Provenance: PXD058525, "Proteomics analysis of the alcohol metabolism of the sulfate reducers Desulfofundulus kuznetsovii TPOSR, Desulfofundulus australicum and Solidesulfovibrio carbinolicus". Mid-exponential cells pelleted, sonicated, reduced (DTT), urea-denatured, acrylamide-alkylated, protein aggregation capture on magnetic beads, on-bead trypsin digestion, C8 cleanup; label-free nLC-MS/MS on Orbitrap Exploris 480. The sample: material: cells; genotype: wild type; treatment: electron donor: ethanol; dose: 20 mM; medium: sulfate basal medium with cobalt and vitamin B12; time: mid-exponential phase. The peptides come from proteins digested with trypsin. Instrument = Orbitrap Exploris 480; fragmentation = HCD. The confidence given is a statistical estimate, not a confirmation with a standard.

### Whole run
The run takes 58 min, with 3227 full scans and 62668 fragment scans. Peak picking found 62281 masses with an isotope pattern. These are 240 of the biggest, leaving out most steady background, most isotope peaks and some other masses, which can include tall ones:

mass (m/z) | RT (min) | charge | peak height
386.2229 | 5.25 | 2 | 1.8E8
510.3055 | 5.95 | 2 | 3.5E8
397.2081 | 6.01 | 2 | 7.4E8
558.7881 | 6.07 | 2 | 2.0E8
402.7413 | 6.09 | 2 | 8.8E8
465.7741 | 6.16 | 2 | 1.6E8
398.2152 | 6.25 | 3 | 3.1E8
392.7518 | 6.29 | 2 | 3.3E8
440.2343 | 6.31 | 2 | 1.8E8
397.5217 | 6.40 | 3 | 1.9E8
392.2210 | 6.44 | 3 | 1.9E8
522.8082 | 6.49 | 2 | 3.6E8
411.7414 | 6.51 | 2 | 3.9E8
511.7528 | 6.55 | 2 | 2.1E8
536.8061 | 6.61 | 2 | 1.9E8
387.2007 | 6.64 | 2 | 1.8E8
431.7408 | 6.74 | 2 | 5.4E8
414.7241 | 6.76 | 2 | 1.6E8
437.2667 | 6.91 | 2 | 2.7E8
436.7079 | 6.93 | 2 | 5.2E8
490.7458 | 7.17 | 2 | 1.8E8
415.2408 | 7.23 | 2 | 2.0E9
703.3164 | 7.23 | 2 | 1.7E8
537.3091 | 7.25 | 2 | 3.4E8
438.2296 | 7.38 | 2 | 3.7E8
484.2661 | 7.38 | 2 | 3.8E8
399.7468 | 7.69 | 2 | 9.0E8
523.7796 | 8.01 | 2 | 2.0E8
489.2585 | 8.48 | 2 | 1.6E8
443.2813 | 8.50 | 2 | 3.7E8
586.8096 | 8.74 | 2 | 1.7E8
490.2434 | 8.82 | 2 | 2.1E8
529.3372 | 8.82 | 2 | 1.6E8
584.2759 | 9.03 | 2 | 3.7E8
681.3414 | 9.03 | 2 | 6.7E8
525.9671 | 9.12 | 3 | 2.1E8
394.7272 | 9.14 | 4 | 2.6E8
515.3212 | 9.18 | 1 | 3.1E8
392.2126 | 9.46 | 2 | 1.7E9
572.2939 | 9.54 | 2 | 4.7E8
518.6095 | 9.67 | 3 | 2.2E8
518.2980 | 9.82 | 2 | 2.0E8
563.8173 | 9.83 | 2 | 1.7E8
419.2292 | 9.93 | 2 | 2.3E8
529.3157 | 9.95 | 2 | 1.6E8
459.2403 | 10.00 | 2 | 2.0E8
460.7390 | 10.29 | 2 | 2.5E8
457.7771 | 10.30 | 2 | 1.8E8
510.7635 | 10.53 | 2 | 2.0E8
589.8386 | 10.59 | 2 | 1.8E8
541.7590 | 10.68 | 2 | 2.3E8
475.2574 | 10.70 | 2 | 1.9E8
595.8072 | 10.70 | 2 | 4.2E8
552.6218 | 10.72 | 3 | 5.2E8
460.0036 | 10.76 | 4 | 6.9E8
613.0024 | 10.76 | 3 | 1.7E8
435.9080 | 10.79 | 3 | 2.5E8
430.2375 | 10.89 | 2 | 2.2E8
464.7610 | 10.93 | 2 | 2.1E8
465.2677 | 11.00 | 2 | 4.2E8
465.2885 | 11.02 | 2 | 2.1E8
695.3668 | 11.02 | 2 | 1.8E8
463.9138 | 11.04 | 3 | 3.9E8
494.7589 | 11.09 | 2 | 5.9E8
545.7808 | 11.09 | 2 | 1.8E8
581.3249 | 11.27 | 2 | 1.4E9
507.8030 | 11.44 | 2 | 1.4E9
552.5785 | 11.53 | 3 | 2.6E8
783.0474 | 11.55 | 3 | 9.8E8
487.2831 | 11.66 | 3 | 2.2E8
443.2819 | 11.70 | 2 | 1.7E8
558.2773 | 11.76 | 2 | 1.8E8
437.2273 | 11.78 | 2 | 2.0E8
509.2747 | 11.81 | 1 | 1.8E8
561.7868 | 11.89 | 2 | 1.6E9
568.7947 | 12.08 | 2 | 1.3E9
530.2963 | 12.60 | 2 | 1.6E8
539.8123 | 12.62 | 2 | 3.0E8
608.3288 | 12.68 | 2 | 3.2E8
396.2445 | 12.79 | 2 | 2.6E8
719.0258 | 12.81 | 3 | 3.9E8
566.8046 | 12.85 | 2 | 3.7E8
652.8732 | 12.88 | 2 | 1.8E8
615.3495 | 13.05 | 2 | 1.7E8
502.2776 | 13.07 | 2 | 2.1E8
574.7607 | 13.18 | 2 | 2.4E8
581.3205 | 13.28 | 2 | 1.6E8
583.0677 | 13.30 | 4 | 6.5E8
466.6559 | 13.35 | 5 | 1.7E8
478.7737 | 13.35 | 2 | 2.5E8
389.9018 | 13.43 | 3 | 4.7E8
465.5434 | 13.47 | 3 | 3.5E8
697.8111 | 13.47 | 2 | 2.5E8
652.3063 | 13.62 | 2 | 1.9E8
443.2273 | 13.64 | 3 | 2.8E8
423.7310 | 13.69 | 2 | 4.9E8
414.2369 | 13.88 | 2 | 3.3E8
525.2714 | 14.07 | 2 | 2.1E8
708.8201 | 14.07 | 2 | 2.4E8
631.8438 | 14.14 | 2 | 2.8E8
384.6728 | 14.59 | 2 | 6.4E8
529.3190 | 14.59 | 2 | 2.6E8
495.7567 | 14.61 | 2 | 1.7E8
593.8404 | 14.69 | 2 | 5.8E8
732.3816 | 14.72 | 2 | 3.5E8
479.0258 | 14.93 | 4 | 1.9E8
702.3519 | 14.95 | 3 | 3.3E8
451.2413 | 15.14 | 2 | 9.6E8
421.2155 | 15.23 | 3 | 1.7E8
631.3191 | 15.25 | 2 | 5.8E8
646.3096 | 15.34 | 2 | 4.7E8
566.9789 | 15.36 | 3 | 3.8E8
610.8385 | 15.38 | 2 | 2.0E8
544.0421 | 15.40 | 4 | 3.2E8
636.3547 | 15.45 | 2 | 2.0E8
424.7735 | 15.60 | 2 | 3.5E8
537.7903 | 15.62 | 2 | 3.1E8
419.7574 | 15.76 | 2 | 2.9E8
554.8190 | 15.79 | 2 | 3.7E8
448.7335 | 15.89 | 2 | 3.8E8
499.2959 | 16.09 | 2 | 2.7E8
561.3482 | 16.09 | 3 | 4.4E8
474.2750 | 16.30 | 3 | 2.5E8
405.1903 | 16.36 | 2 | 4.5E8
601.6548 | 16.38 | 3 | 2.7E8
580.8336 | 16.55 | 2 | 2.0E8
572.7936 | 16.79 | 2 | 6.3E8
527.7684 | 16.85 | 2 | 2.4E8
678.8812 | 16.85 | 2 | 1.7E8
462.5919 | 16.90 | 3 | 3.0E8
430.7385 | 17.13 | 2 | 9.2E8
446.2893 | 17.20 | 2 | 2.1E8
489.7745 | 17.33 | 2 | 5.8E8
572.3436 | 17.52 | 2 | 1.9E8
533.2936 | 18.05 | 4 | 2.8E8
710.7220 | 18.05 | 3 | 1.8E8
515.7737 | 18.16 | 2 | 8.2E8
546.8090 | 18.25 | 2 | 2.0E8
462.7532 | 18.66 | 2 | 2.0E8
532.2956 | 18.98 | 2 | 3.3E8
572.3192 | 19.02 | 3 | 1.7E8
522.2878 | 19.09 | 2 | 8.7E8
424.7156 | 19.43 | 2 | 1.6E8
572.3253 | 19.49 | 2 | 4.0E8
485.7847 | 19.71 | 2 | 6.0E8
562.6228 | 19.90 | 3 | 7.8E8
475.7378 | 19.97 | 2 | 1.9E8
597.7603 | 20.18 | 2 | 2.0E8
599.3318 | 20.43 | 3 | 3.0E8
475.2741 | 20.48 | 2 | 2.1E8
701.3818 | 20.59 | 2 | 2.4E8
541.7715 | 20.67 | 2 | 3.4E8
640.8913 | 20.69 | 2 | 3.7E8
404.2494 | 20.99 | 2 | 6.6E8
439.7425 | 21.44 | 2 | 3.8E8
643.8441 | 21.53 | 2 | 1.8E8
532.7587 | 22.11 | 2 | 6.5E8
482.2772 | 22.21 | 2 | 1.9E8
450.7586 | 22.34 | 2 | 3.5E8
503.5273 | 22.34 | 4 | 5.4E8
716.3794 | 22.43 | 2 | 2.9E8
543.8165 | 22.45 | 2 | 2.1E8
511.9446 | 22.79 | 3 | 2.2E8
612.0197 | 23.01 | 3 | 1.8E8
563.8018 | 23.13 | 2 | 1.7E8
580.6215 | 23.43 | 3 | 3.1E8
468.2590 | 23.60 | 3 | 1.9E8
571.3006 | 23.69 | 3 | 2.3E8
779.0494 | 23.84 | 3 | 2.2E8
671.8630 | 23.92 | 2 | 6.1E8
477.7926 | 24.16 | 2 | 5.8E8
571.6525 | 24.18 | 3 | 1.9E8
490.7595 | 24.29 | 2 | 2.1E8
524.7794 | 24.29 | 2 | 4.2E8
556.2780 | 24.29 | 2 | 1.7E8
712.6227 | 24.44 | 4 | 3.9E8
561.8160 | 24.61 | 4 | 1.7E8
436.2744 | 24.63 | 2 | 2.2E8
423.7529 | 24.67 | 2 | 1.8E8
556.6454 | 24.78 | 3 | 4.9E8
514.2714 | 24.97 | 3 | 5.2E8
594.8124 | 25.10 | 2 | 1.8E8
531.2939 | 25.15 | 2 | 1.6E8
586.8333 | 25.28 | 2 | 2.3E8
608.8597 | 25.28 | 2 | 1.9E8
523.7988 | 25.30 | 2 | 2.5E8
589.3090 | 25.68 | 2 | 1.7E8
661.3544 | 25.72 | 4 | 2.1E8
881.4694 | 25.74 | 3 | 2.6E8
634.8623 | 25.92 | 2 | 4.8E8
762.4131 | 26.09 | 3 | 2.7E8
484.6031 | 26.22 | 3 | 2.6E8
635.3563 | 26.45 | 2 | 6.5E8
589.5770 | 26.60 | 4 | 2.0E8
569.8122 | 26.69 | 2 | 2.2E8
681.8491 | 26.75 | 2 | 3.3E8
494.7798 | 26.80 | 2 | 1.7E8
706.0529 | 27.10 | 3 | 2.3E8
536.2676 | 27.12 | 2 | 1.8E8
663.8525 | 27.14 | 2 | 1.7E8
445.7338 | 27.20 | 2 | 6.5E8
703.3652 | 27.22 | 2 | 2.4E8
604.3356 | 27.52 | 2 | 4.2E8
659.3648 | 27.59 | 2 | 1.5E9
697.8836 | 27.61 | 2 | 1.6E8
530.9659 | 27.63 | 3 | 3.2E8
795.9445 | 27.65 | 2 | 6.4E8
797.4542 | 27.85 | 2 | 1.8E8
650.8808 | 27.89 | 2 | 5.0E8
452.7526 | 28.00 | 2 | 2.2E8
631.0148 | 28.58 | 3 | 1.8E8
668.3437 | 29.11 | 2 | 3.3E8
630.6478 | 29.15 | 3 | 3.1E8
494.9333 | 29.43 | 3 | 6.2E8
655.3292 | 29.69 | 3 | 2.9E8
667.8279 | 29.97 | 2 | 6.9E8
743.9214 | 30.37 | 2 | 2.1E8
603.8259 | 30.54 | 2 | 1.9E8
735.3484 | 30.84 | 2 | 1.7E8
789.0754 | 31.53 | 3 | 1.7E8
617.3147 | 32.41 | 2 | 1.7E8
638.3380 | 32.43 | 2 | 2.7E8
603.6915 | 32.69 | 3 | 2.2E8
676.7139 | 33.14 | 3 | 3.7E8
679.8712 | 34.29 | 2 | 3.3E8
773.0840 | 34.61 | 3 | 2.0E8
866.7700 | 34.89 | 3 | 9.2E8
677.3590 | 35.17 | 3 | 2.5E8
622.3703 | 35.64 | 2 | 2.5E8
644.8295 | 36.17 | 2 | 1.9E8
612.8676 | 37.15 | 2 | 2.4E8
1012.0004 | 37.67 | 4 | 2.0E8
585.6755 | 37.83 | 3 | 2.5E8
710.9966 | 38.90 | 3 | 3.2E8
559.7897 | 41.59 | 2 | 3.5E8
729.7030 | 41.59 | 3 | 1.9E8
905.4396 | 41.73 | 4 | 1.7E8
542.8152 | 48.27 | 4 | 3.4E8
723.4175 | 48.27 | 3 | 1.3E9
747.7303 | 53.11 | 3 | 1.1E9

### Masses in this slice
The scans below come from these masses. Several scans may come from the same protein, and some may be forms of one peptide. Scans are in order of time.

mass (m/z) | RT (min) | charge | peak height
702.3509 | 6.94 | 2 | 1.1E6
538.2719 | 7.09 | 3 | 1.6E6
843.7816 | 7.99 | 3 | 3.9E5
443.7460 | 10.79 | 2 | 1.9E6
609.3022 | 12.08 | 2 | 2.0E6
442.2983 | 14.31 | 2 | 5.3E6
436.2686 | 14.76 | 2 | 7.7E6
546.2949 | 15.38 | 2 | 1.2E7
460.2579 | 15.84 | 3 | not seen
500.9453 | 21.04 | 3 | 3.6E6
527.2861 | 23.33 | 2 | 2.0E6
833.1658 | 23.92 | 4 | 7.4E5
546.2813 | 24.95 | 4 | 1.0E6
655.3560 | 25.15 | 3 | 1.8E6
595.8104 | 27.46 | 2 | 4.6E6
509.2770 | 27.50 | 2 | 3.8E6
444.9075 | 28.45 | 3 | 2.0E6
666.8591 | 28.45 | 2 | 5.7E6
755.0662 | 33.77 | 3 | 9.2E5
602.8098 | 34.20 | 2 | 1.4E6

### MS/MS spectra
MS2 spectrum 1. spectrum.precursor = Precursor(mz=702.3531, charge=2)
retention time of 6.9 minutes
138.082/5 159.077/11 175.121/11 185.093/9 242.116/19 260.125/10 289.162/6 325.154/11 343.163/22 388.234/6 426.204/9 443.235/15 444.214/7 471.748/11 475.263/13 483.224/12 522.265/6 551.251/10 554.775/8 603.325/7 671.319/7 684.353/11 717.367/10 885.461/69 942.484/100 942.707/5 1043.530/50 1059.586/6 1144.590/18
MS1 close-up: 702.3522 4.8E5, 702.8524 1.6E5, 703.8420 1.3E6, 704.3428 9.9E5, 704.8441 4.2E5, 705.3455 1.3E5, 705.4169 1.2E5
Putative peptide: SATTTGPANQSVNR
Chance of being right: 0.99
Interpreted peaks: y9 942.484; y8 885.461; y10 1043.530; b4-18 343.163; b3-18 242.116; y11 1144.590; y8(2+) 443.235; y4 475.263; y9(2+) 471.748; b2 159.077; y1 175.121; y6 717.367; b3 260.125; y5 603.325; b5-18 444.214; y10(2+) 522.265; y3 388.234; y2 289.162

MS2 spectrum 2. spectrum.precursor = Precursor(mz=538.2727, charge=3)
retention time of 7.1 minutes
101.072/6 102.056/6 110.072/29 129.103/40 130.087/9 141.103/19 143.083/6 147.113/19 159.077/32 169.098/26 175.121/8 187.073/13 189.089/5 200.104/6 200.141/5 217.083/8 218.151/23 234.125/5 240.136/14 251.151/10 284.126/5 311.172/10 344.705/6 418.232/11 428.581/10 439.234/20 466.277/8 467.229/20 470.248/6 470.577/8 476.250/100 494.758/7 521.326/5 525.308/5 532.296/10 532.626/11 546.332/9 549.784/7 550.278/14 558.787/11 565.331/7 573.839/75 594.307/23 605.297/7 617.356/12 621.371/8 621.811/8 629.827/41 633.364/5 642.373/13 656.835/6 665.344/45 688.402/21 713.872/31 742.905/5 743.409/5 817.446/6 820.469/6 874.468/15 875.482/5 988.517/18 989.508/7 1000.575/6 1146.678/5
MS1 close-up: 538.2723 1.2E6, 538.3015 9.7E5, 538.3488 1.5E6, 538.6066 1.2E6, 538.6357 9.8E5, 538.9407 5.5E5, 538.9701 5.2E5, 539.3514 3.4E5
Putative peptide: DAPAAAQNGEAAKAEAK
Chance of being right: 0.99
Interpreted peaks: y15(3+) 476.250; y14(2+) 665.344; y13(2+) 629.827; y1-18 129.103; a2 159.077; y15(2+) 713.872; internal AP 169.098; y2 218.151; y12(2+) 594.307; y7 688.402; internal PAAAQ 439.234; y1 147.113; internal AP-28 141.103; y10 988.517; y9 874.468; internal APA 240.136; y11-17(2+) 550.278; b2 187.073; y11(2+) 558.787; y4 418.232; internal APAA 311.172; y5 546.332; y1-17 130.087; y11-18(2+) 549.784; y10(2+) 494.758; y8 817.446; internal AA 143.083; immonium Q 101.072; y14-17(2+) 656.835; immonium E 102.056; y7(2+) 344.705; internal AQ 200.104; b3 284.126; y2-18 200.141

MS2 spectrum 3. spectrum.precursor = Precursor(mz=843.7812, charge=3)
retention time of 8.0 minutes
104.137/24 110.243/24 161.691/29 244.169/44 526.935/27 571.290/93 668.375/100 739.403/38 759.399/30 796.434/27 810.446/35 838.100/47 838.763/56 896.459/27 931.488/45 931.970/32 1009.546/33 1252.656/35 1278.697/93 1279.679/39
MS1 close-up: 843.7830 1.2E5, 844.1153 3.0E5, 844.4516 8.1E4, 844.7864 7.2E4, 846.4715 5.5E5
Putative peptide: VRGEEPKQAQQPTAAQAAPQQAPK
Chance of being right: 0.90
Interpreted peaks: y6 668.375; b5 571.290; y13 1278.697; precursor-17(3+) 838.100; b18(2+) 931.488; y2 244.169; y7 739.403; y8 810.446; y10 1009.546; y15-17(2+) 759.399; b7 796.434

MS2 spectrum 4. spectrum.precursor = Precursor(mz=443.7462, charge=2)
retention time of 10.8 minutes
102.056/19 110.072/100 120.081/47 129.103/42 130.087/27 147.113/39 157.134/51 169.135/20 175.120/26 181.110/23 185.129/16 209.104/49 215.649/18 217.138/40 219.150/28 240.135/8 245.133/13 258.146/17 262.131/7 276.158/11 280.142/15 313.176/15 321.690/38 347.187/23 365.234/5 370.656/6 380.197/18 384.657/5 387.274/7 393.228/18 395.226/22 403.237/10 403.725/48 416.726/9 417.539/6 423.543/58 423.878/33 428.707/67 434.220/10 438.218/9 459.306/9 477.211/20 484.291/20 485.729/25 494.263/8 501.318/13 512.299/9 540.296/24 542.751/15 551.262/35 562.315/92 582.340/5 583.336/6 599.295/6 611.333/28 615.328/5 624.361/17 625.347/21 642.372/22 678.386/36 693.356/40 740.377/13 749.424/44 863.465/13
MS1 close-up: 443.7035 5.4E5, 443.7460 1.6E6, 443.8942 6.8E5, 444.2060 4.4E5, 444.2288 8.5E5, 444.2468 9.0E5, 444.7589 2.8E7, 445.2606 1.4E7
Putative peptide: HAALFAEK
Chance of being right: 0.99
Interpreted peaks: immonium H 110.072; b2 209.104; immonium F 120.081; y7 749.424; y1-18 129.103; y1 147.113; y6 678.386; b6 611.333; y1-17 130.087; b5 540.296; a2 181.110; immonium E 102.056; b4 393.228; y2-18 258.146; b3 280.142; b7 740.377; y2 276.158; internal AALF 403.237; a5 512.299; y4 494.263; b3-18 262.131; a6 583.336; a4 365.234

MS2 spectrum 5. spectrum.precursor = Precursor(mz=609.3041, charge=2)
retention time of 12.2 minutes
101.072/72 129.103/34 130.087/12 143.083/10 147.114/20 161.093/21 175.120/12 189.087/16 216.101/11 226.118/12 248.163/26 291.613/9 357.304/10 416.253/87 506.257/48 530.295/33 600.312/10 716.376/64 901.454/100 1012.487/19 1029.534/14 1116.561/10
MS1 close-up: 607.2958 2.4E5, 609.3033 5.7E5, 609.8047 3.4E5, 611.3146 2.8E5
Putative peptide: TSQGQWNPATK
Chance of being right: 0.99
Interpreted peaks: y8 901.454; y4 416.253; immonium Q 101.072; y6 716.376; y9-18(2+) 506.257; y1-18 129.103; y5 530.295; y2 248.163; a2 161.093; y1 147.114; y9-17 1012.487; b2 189.087; y1-17 130.087; internal SQ 216.101; y10 1116.561

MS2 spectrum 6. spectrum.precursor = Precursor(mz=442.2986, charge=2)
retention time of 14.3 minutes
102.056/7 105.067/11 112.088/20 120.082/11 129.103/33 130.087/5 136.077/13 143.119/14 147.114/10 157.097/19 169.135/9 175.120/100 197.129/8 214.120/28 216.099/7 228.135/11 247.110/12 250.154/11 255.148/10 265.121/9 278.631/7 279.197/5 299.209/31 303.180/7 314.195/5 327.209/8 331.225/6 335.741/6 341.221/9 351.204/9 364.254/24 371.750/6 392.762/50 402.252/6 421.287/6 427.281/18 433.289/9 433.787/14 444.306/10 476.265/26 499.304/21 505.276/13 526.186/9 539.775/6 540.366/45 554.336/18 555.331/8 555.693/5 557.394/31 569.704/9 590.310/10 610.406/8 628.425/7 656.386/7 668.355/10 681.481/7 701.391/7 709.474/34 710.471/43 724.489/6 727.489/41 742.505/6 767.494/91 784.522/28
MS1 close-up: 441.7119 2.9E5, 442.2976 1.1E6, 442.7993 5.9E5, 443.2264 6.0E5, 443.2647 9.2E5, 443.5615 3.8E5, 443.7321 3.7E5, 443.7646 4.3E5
Putative peptide: VGGILLRR
Chance of being right: 0.98
Interpreted peaks: y1 175.120; y7-17 767.494; y7(2+) 392.762; y4-17 540.366; y6-17 710.471; y6 727.489; b7 709.474; a2 129.103; a4 299.209; y4 557.394; b3 214.120; y7 784.522; y6(2+) 364.254; immonium R-17 112.088; b2 157.097; y3-17 427.281; precursor-17(2+) 433.787; internal GGI 228.135; y3 444.306; internal GGIL 341.221; precursor-18(2+) 433.289; b4 327.209; a7 681.481; y5(2+) 335.741; y2 331.225; y4(2+) 279.197; y2-17 314.195

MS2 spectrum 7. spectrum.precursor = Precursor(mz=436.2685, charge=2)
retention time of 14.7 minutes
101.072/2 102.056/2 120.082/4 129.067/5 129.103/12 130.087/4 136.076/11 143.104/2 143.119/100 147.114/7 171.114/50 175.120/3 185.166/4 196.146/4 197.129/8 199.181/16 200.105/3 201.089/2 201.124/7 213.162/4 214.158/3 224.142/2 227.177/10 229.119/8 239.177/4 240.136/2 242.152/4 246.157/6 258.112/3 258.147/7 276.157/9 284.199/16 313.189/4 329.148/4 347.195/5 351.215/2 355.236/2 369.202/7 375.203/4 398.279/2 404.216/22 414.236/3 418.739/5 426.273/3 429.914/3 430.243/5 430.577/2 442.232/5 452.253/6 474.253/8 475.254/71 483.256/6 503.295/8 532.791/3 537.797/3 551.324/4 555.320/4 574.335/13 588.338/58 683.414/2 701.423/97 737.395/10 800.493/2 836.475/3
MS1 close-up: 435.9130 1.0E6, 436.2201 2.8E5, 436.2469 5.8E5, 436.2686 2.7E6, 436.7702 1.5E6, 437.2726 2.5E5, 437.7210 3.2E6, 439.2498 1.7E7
Putative peptide: AVLLAGAEK
Chance of being right: 0.99
Interpreted peaks: a2 143.119; y7 701.423; y5 475.254; y6 588.338; b2 171.114; y4 404.216; internal LL-28 199.181; b3 284.199; y1-18 129.103; internal LL 227.177; y2 276.157; y1 147.114; y2-18 258.147; internal AG 129.067; y3 347.195; internal AGAE 329.148; internal VL-28 185.166; internal VL 213.162; internal LAGA 313.189; y1-17 130.087; internal AGA 200.105; internal GAE 258.112; internal LLAG 355.236; y7(2+) 351.215; y8 800.493; internal AG-28 101.072; internal AE 201.089; y7-18 683.414; immonium E 102.056
Probable co-eluting peptide: QIVEVYAKEAR, charge 3, m/z 435.91; its peaks: y1 175.120; b2 242.152; y2 246.157; y3 375.203; y4 503.295; y5 574.335; y6 737.395

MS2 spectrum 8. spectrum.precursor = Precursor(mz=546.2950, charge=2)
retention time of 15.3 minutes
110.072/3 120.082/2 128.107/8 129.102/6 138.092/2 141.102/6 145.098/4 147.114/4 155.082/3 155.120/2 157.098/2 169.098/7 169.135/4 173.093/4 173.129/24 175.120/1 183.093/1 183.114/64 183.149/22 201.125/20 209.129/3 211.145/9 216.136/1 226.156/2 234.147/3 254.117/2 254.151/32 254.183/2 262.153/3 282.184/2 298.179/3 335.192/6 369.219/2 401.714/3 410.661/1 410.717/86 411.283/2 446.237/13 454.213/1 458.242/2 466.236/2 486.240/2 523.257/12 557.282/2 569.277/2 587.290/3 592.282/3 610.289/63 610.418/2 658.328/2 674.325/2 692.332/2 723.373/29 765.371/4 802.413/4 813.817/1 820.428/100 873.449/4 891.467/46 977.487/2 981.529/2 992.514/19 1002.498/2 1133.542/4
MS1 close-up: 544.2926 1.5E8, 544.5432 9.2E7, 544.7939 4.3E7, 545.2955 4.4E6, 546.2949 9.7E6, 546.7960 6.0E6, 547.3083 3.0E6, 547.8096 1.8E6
Putative peptide: VTAPISGMTSK
Chance of being right: 0.99
Interpreted peaks: y8 820.428; y8(2+) 410.717; b2-18 183.114; y6 610.289; y9 891.467; b3-18 254.151; y7 723.373; a2 173.129; internal PI-28 183.149; b2 201.125; y10 992.514; y9(2+) 446.237; y5 523.257; internal PI 211.145; internal AP 169.098; y3 335.192; y1-18 129.102; internal AP-28 141.102; y8-18 802.413; y9-18 873.449; internal TA 173.093; internal TA-28 145.098; y1 147.114; y2 234.147; internal PIS 298.179; y8-18(2+) 401.714; y6-18 592.282; internal PISGMT 587.290; internal TA-18 155.082; b4 369.219; y4 466.236; internal PISGM 486.240; internal API 282.184; y2-18 216.136

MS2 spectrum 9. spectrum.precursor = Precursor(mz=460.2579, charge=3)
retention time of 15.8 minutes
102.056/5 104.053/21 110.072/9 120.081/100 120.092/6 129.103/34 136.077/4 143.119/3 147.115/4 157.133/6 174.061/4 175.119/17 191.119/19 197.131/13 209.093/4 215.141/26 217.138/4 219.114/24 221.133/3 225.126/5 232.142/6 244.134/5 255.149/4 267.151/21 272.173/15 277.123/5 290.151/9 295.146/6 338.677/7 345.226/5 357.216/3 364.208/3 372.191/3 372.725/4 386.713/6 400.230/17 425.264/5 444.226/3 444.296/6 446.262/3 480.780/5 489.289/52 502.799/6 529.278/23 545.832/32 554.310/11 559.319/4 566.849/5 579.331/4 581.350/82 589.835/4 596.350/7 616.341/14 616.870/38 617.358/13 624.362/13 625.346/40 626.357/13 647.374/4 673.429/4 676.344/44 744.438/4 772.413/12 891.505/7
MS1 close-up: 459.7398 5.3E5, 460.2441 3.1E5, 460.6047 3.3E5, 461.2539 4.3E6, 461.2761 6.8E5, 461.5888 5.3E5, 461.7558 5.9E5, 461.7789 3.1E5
Putative peptide: MDKLFKGDVVAR
Chance of being right: 0.99
Interpreted peaks: immonium F 120.081; immonium M 104.053; y1 175.119; y6 616.341; y11(2+) 624.362; y8 891.505; y4 444.296; y9(2+) 502.799; y10(2+) 566.849; y3 345.226; y7 744.438; y5 559.319; y7(2+) 372.725; y7-17(2+) 364.208; y8(2+) 446.262; internal DKL 357.216
Probable co-eluting peptide: FFAEHIR, charge 2, m/z 460.24; its peaks: b2 295.146; y3 425.264; y4 554.310; y5 625.346; y6 772.413

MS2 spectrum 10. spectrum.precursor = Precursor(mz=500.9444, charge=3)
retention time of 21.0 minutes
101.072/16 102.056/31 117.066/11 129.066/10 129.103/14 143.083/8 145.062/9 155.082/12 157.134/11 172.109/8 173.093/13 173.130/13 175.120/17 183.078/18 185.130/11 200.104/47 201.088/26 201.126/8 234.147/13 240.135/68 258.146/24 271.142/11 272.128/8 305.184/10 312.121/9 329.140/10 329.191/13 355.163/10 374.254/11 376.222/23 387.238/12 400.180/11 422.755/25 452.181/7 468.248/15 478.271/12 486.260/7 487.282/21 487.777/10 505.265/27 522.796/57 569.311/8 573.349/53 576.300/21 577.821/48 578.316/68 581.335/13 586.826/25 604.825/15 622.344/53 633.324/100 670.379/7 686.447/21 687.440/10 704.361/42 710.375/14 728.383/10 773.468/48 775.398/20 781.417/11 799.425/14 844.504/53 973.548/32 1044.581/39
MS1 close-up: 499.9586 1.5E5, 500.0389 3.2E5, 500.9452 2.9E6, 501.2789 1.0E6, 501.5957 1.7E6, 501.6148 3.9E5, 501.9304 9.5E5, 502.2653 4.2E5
Putative peptide: GSLAQAEASLAQAKR
Chance of being right: 0.99
Interpreted peaks: y11-17(2+) 578.316; b3-18 240.135; y10(2+) 522.796; y12(2+) 622.344; y5 573.349; y8 844.504; y7 773.468; y11-18(2+) 577.821; internal AQ 200.104; y10 1044.581; y9 973.548; immonium E 102.056; internal AE 201.088; y11(2+) 586.826; y8(2+) 422.755; b3 258.146; y9(2+) 487.282; internal AE-18 183.078; y1 175.120; immonium Q 101.072; internal AE-28 173.093; internal SL-28 173.130; y7(2+) 387.238; y9-18(2+) 478.271; internal AQA 271.142; internal LA 185.130; y3 374.254; internal LA-28 157.134; a2 117.066; b2 145.062; internal AQ-28 172.109; internal SL 201.126; y13-17(2+) 670.379
Probable co-eluting peptide: EKDLLEAAGAEAASK, charge 3, m/z 501.60; its peaks: y2 234.147; y3 305.184; y4 376.222; b4 486.260; y5 505.265; y6 576.300; y7 633.324; y8 704.361; b6 728.383; y9 775.398; b7 799.425

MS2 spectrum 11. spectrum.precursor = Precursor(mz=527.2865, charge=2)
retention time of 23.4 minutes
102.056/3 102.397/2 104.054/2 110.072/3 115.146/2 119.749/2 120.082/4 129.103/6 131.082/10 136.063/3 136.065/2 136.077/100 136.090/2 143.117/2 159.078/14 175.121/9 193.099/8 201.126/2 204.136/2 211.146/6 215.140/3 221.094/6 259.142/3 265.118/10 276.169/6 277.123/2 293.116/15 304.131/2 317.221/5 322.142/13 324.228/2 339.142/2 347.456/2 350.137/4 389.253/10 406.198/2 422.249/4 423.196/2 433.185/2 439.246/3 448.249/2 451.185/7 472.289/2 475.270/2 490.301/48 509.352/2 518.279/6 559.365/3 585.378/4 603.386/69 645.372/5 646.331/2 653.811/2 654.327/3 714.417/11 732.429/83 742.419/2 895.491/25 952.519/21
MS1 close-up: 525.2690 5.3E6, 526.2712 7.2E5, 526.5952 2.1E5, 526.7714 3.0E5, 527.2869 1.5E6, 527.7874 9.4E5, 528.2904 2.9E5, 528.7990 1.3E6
Putative peptide: TGYELTLTR
Chance of being right: 0.99
Interpreted peaks: immonium Y 136.077; y6 732.429; y5 603.386; y4 490.301; y7 895.491; y8 952.519; internal YE 293.116; b2 159.078; b3 322.142; y6-18 714.417; y3 389.253; a2 131.082; internal YE-28 265.118; y1 175.121; internal GY-28 193.099; b4 451.185; precursor-18(2+) 518.279; internal GY 221.094; y2 276.169; y5-18 585.378; internal GYE 350.137; y7-18(2+) 439.246; y2-17 259.142; internal LT 215.140; immonium E 102.056; b3-18 304.131; y7(2+) 448.249; internal YEL 406.198; y4-18 472.289

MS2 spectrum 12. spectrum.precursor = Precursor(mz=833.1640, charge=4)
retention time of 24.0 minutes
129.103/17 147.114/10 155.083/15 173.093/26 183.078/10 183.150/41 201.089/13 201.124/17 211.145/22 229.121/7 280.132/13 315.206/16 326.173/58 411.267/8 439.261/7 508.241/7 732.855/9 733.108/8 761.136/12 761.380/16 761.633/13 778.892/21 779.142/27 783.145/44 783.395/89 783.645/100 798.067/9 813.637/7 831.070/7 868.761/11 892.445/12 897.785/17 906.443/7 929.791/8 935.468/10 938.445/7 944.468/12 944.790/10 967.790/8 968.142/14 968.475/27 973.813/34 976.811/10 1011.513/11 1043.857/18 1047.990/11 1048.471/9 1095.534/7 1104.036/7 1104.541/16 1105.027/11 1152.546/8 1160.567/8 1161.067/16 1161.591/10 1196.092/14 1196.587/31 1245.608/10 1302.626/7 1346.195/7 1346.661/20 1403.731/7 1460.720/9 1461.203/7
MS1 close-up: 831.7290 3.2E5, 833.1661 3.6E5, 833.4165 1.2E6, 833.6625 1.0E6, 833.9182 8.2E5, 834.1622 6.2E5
Putative peptide: no reliable match

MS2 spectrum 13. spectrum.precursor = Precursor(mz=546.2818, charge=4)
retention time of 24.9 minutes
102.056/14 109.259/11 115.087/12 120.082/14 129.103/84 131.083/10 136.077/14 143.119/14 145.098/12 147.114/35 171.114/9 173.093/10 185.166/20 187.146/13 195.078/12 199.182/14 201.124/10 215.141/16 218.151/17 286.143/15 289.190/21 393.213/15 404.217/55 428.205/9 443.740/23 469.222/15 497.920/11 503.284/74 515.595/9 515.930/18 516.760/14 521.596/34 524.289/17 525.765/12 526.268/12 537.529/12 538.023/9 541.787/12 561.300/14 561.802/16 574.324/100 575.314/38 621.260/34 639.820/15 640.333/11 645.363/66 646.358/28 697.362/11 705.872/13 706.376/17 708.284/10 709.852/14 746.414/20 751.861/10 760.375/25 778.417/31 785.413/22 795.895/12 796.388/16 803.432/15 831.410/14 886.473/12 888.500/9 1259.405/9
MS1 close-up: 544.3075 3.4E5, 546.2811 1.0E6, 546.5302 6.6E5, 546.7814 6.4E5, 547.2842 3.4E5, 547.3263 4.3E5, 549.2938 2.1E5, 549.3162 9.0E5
Putative peptide: KDFDDSKTLVETGTAAVDAAK
Chance of being right: 0.99
Interpreted peaks: y6 574.324; y1-18 129.103; y5 503.284; y7 645.363; y4 404.217; y1 147.114; b5 621.260; b14-18(2+) 760.375; y10-18(2+) 443.740; y9-18 785.413; y3 289.190; y8 746.414; y2 218.151; b15-17(2+) 796.388; internal TL 215.141; y9 803.432; internal AVD 286.143; b8(2+) 469.222; b11(2+) 639.820; y9-18(2+) 393.213; immonium F 120.082; internal AV-28 143.119; b9-18(2+) 516.760; b16-18(2+) 831.410; immonium E 102.056; b13-18(2+) 709.852; internal TL-28 187.146; b9(2+) M+1 526.268; y10-18 886.473; precursor-18(4+) 541.787; b15-18(2+) 795.895; b9(2+) 525.765; y3(2+) 145.098; internal TA 173.093; y2-17 201.124; b6 708.284; internal AV 171.114

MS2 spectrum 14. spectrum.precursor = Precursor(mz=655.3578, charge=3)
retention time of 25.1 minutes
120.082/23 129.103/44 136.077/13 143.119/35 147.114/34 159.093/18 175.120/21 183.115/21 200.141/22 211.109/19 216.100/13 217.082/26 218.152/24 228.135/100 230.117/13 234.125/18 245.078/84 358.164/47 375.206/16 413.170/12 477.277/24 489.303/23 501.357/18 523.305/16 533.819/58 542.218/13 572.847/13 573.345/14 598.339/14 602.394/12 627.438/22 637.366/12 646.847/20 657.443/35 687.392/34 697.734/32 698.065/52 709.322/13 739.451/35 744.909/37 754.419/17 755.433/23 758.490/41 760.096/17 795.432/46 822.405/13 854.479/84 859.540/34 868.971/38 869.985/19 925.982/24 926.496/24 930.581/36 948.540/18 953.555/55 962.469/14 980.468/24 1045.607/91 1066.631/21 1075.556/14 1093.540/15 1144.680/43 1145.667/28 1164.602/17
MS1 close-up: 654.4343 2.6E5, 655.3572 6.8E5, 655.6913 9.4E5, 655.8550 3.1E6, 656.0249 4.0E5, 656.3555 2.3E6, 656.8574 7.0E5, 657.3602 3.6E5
Putative peptide: INFTDTQVDATTGVVKVR
Chance of being right: 0.99
Interpreted peaks: b2 228.135; y10 1045.607; y15(2+) 795.432; y11 1144.680; y7 758.490; y16(2+) 868.971; y14(2+) 744.909; y9 930.581; y6 657.443; y8 859.540; y13(2+) 687.392; y17(2+) 925.982; immonium F 120.082; a2 200.141; y1 175.120; b2-17 211.109; y4 501.357; b3 375.206; y10(2+) 523.305; y11(2+) M+1 573.345; y11(2+) 572.847
Probable co-eluting peptide: DELVDHLGTIAK, charge 2, m/z 655.85; its peaks: y1 147.114; y2 218.152; b2 245.078; b3 358.164; y5 489.303; y6 602.394; b6 709.322; y7 739.451; b7 822.405; y8 854.479; b9 980.468; y10 1066.631; b11 1164.602

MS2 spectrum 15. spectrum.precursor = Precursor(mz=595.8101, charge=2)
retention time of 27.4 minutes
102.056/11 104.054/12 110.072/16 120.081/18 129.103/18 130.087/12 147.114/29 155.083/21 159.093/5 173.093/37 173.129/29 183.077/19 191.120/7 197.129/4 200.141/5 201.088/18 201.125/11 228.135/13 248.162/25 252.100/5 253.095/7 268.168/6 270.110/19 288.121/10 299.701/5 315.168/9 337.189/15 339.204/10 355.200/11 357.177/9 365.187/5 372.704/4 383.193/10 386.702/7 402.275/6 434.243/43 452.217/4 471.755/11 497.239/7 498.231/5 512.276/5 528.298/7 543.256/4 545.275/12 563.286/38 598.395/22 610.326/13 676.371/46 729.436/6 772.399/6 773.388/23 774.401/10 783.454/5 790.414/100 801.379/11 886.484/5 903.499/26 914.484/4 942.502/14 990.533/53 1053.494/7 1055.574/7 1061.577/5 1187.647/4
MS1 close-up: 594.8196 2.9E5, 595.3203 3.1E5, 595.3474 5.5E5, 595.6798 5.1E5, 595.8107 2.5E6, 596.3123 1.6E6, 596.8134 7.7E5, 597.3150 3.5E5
Putative peptide: EASLNLEWTK
Chance of being right: 0.99
Interpreted peaks: y6 790.414; y8 990.533; y5 676.371; y3 434.243; y4 563.286; a2 173.093; y1 147.114; internal SL-28 173.129; y7 903.499; y2 248.162; y6-17 773.388; b2-18 183.077; b3-18 270.110; y1-18 129.103; b2 201.088; internal LN 228.135; b6-18 610.326; y4-18 545.275; y1-17 130.087; a1 102.056; internal SL 201.125; b4-18 383.193; b3 288.121; internal NLE 357.177; internal SLN 315.168; b5-18 497.239; y6-18(2+) 386.702; y6-18 772.399; y9 1061.577; immonium W 159.093; internal LN-28 200.141; internal NLEW 543.256
Probable co-eluting peptide: AFHRPYLGIMPVAALK, charge 3, m/z 595.35; its peaks: y4 402.275; b4 512.276; y6 598.395; y7 729.436; b8 942.502

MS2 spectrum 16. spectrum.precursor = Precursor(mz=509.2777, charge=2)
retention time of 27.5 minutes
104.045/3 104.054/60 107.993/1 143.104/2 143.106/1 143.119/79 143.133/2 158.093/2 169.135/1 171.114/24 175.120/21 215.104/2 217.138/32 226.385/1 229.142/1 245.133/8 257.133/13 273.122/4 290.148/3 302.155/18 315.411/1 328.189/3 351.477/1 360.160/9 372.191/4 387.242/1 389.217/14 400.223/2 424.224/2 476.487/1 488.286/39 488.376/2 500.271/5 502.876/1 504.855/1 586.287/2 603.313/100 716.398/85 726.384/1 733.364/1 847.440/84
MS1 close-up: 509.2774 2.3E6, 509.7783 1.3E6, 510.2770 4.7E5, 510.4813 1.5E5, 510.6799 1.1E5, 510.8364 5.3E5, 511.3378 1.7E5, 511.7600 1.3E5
Putative peptide: GIMLDVVDR
Chance of being right: 0.99
Interpreted peaks: y5 603.313; y6 716.398; y7 847.440; a2 143.119; immonium M 104.054; y4 488.286; internal IM-28 217.138; b2 171.114; y1 175.120; b3 302.155; y3 389.217; internal MLD 360.160; internal IM 245.133; precursor-18(2+) 500.271; y2-17 273.122; y3-17 372.191; internal LDV 328.189; y2 290.148; y1-17 158.093; internal DV 215.104; y7(2+) 424.224; y5-17 586.287

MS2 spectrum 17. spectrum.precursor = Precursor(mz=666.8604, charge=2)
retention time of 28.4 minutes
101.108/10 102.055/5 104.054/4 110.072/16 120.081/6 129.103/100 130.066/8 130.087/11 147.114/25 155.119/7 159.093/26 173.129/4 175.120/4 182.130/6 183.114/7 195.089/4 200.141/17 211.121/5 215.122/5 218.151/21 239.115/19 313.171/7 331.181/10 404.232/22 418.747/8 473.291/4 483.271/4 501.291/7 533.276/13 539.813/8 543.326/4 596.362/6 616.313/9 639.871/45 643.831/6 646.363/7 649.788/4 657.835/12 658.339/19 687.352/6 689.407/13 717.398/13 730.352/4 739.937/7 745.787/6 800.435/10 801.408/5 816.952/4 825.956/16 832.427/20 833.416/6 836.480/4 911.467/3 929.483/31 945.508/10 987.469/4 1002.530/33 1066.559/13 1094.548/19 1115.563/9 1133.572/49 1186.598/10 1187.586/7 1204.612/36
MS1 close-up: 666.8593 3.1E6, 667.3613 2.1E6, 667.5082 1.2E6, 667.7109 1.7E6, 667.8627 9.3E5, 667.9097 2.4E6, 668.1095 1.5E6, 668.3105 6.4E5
Putative peptide: KAMGLDALEWAK
Chance of being right: 0.99
Interpreted peaks: y1-18 129.103; y10 1133.572; y11 1204.612; y9 1002.530; b9 929.483; immonium W 159.093; y1 147.114; y3 404.232; y2 218.151; y7 832.427; precursor-17(2+) 658.339; b2 200.141; y6 717.398; y4 533.276; y1-17 130.087; b8 800.435; y8 945.508; a1 101.108; b3 331.181; b11 1186.598; b6 616.313; b10 1115.563; b3-18 313.171; b2-17 183.114; b5 501.291; y11-17 1187.586; y5 646.363; b7 687.352; b2-18 182.130; immonium E 102.055; a5 473.291; immonium M 104.054; b9-18 911.467

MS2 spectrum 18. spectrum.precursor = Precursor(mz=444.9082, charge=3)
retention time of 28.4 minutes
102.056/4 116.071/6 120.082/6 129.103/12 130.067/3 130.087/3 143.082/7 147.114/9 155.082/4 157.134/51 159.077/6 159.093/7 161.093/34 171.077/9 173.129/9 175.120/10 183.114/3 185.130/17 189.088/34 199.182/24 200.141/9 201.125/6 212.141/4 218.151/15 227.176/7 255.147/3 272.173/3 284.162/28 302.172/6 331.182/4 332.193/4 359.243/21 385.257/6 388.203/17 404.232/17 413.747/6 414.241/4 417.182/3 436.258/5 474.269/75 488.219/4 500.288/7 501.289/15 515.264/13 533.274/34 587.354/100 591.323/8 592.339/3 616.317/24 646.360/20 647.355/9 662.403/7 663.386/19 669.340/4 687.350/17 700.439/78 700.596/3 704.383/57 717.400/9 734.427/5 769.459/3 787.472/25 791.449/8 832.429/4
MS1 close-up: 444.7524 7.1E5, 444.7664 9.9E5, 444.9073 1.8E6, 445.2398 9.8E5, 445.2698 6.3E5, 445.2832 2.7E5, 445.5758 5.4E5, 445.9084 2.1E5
Same neutral mass as scan 17, at another charge and at about the same time. Recurring here: scan 17's b7, y1, y2, y3, y4, y5, y6 and y7.
Putative peptide: KAMGLDALEWAK
Chance of being right: 0.99
Interpreted peaks: y4 533.274; b6 616.317; y5 646.360; b7 687.350; y3 404.232; b4 388.203; b5 501.289; y2 218.151; y4-18 515.264; y1-18 129.103; y1 147.114; b2 200.141; y6 717.400; immonium W 159.093; y2-17 201.125; b7-18 669.340; y7 832.429; b3 331.182; immonium E 102.056; y1-17 130.087; internal MGLD 417.182; b2-17 183.114

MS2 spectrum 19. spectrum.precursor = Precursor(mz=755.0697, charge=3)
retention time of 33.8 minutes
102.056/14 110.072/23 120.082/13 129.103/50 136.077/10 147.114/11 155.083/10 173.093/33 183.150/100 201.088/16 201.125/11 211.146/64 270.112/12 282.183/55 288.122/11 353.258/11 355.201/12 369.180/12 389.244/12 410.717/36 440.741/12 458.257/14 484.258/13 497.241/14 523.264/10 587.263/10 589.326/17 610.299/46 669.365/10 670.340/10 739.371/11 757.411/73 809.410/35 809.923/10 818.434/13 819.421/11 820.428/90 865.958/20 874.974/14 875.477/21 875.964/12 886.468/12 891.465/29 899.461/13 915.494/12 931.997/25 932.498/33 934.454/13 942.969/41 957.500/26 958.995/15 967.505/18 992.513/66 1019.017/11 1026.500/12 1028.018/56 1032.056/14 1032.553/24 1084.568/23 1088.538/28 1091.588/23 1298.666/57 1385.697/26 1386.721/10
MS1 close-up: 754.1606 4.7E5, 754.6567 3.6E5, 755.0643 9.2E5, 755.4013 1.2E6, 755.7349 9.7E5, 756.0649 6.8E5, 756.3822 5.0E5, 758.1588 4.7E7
Compared with scan 15, this peptide measures about 1072.58 Da heavier. Shared peaks include scan 15's b2, b3 and y1.
Putative peptide: EASLNLEWTKVTAPISGMTSK
Chance of being right: 0.90
Interpreted peaks: y8 820.428; y10 992.513; internal API 282.183; y1-18 129.103; y6 610.299; y8(2+) 410.717; a2 173.093; y17(2+) M+1 932.498; y9 891.465; y17(2+) 931.997; y19(2+) M+1 1032.553; y11 1091.588; y16(2+) M+1 875.477; y16-18(2+) 865.958; b2 201.088; y19(2+) 1032.056; b5-18 497.241; y16(2+) 874.974; a1 102.056; y15(2+) 818.434; b3-18 270.112; internal PISG 355.201; b9-18 1026.500; b3 288.122; y1 147.114; b7-18 739.371; y15-17(2+) 809.923; y5 523.264

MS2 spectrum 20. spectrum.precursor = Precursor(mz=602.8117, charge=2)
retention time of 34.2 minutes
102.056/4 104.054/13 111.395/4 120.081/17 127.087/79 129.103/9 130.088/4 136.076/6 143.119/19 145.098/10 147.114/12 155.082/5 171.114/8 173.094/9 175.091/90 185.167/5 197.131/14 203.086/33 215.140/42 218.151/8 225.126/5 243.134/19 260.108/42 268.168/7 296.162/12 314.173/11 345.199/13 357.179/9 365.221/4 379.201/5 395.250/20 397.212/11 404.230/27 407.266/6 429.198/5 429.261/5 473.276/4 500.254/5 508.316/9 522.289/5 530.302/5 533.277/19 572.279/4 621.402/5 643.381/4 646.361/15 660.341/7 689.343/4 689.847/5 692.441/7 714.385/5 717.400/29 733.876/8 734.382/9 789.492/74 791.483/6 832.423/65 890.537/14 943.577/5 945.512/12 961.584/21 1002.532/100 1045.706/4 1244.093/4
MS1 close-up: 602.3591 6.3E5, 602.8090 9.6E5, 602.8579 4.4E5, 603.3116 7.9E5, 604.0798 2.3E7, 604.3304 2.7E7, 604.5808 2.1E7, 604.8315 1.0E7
Compared with scan 18, the neutral mass is about 128.09 Da lighter. The peaks in common include scan 18's y1, y2, y3, y4, y5, y6 and y7. Moved by the same mass: that scan's b3 to 203.086 (b2 here), b4 to 260.108 (b3 here).
Putative peptide: AMGLDALEWAK
Chance of being right: 0.99
Interpreted peaks: y9 1002.532; a2 175.091; y7 832.423; b3 260.108; b2 203.086; y6 717.400; y3 404.230; internal GL-28 143.119; y4 533.277; y5 646.361; immonium M 104.054; y8 945.512; y1 147.114; internal GLDA 357.179; y1-18 129.103; y2 218.151; internal GL 171.114; internal DALE 429.198; internal ALEW 500.254; immonium E 102.056; y1-17 130.088
Probable co-eluting peptide: ELATPALTFLK, charge 2, m/z 602.36; its peaks: b2 243.134; b3 314.173; y3 407.266; y4 508.316; y5 621.402; y6 692.441; y7 789.492; y8 890.537; y9 961.584

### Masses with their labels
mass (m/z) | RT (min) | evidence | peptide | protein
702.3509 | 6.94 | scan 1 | SATTTGPANQSVNR | Uncharacterized protein (A0A4P6HNA9)
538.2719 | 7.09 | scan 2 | DAPAAAQNGEAAKAEAK | Efflux transporter periplasmic adaptor subunit (A0A4P6I2N6)
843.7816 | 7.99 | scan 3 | VRGEEPKQAQQPTAAQAAPQQAPK | Efflux transporter periplasmic adaptor subunit (A0A4P6I2N6)
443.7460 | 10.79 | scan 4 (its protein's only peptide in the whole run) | HAALFAEK | tRNA-dihydrouridine synthase (A0A4P6HL89) (rests on one peptide)
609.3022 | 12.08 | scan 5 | TSQGQWNPATK | Uncharacterized protein (A0A4P6HNA9)
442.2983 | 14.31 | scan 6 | VGGILLRR | Efflux transporter periplasmic adaptor subunit (A0A4P6I2N6)
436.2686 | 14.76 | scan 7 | AVLLAGAEK | hisF
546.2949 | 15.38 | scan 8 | VTAPISGMTSK | Efflux transporter periplasmic adaptor subunit (A0A4P6I2N6)
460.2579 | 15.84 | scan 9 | MDKLFKGDVVAR | Efflux transporter periplasmic adaptor subunit (A0A4P6I2N6)
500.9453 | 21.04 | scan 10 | GSLAQAEASLAQAKR | Efflux transporter periplasmic adaptor subunit (A0A4P6I2N6)
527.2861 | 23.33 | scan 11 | TGYELTLTR | hisF
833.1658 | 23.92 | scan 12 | no label | -
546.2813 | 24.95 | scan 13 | KDFDDSKTLVETGTAAVDAAK | Efflux transporter periplasmic adaptor subunit (A0A4P6I2N6)
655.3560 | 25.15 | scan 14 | INFTDTQVDATTGVVKVR | Efflux transporter periplasmic adaptor subunit (A0A4P6I2N6)
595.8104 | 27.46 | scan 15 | EASLNLEWTK | Efflux transporter periplasmic adaptor subunit (A0A4P6I2N6)
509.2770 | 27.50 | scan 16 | GIMLDVVDR | hisF
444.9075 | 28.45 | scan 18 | KAMGLDALEWAK | hisF
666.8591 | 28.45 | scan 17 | KAMGLDALEWAK | hisF
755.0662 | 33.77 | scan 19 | EASLNLEWTKVTAPISGMTSK | Efflux transporter periplasmic adaptor subunit (A0A4P6I2N6)
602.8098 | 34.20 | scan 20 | AMGLDALEWAK | hisF

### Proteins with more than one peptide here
- Scans 1 and 5: 2 peptides of Uncharacterized protein (C3Y92_16315, A0A4P6HNA9, Solidesulfovibrio carbinolicus). These scans cover residues 59-83 of its 109 residues.
- Scans 2, 3, 6, 8, 9, 10, 13, 14, 15 and 19: 10 peptides of Efflux transporter periplasmic adaptor subunit (C3Y92_13035, A0A4P6I2N6, Solidesulfovibrio carbinolicus). These scans cover residues 79-86, 117-131, 136-168, 173-193, 268-285 and 382-422 of its 426 residues.
- Scans 7, 11, 16, 17, 18 and 20: 5 peptides of Imidazole glycerol phosphate synthase subunit HisF (hisF, A0A4P6HLS7, Solidesulfovibrio carbinolicus). These scans cover residues 60-68, 91-99, 153-164 and 186-194 of its 259 residues.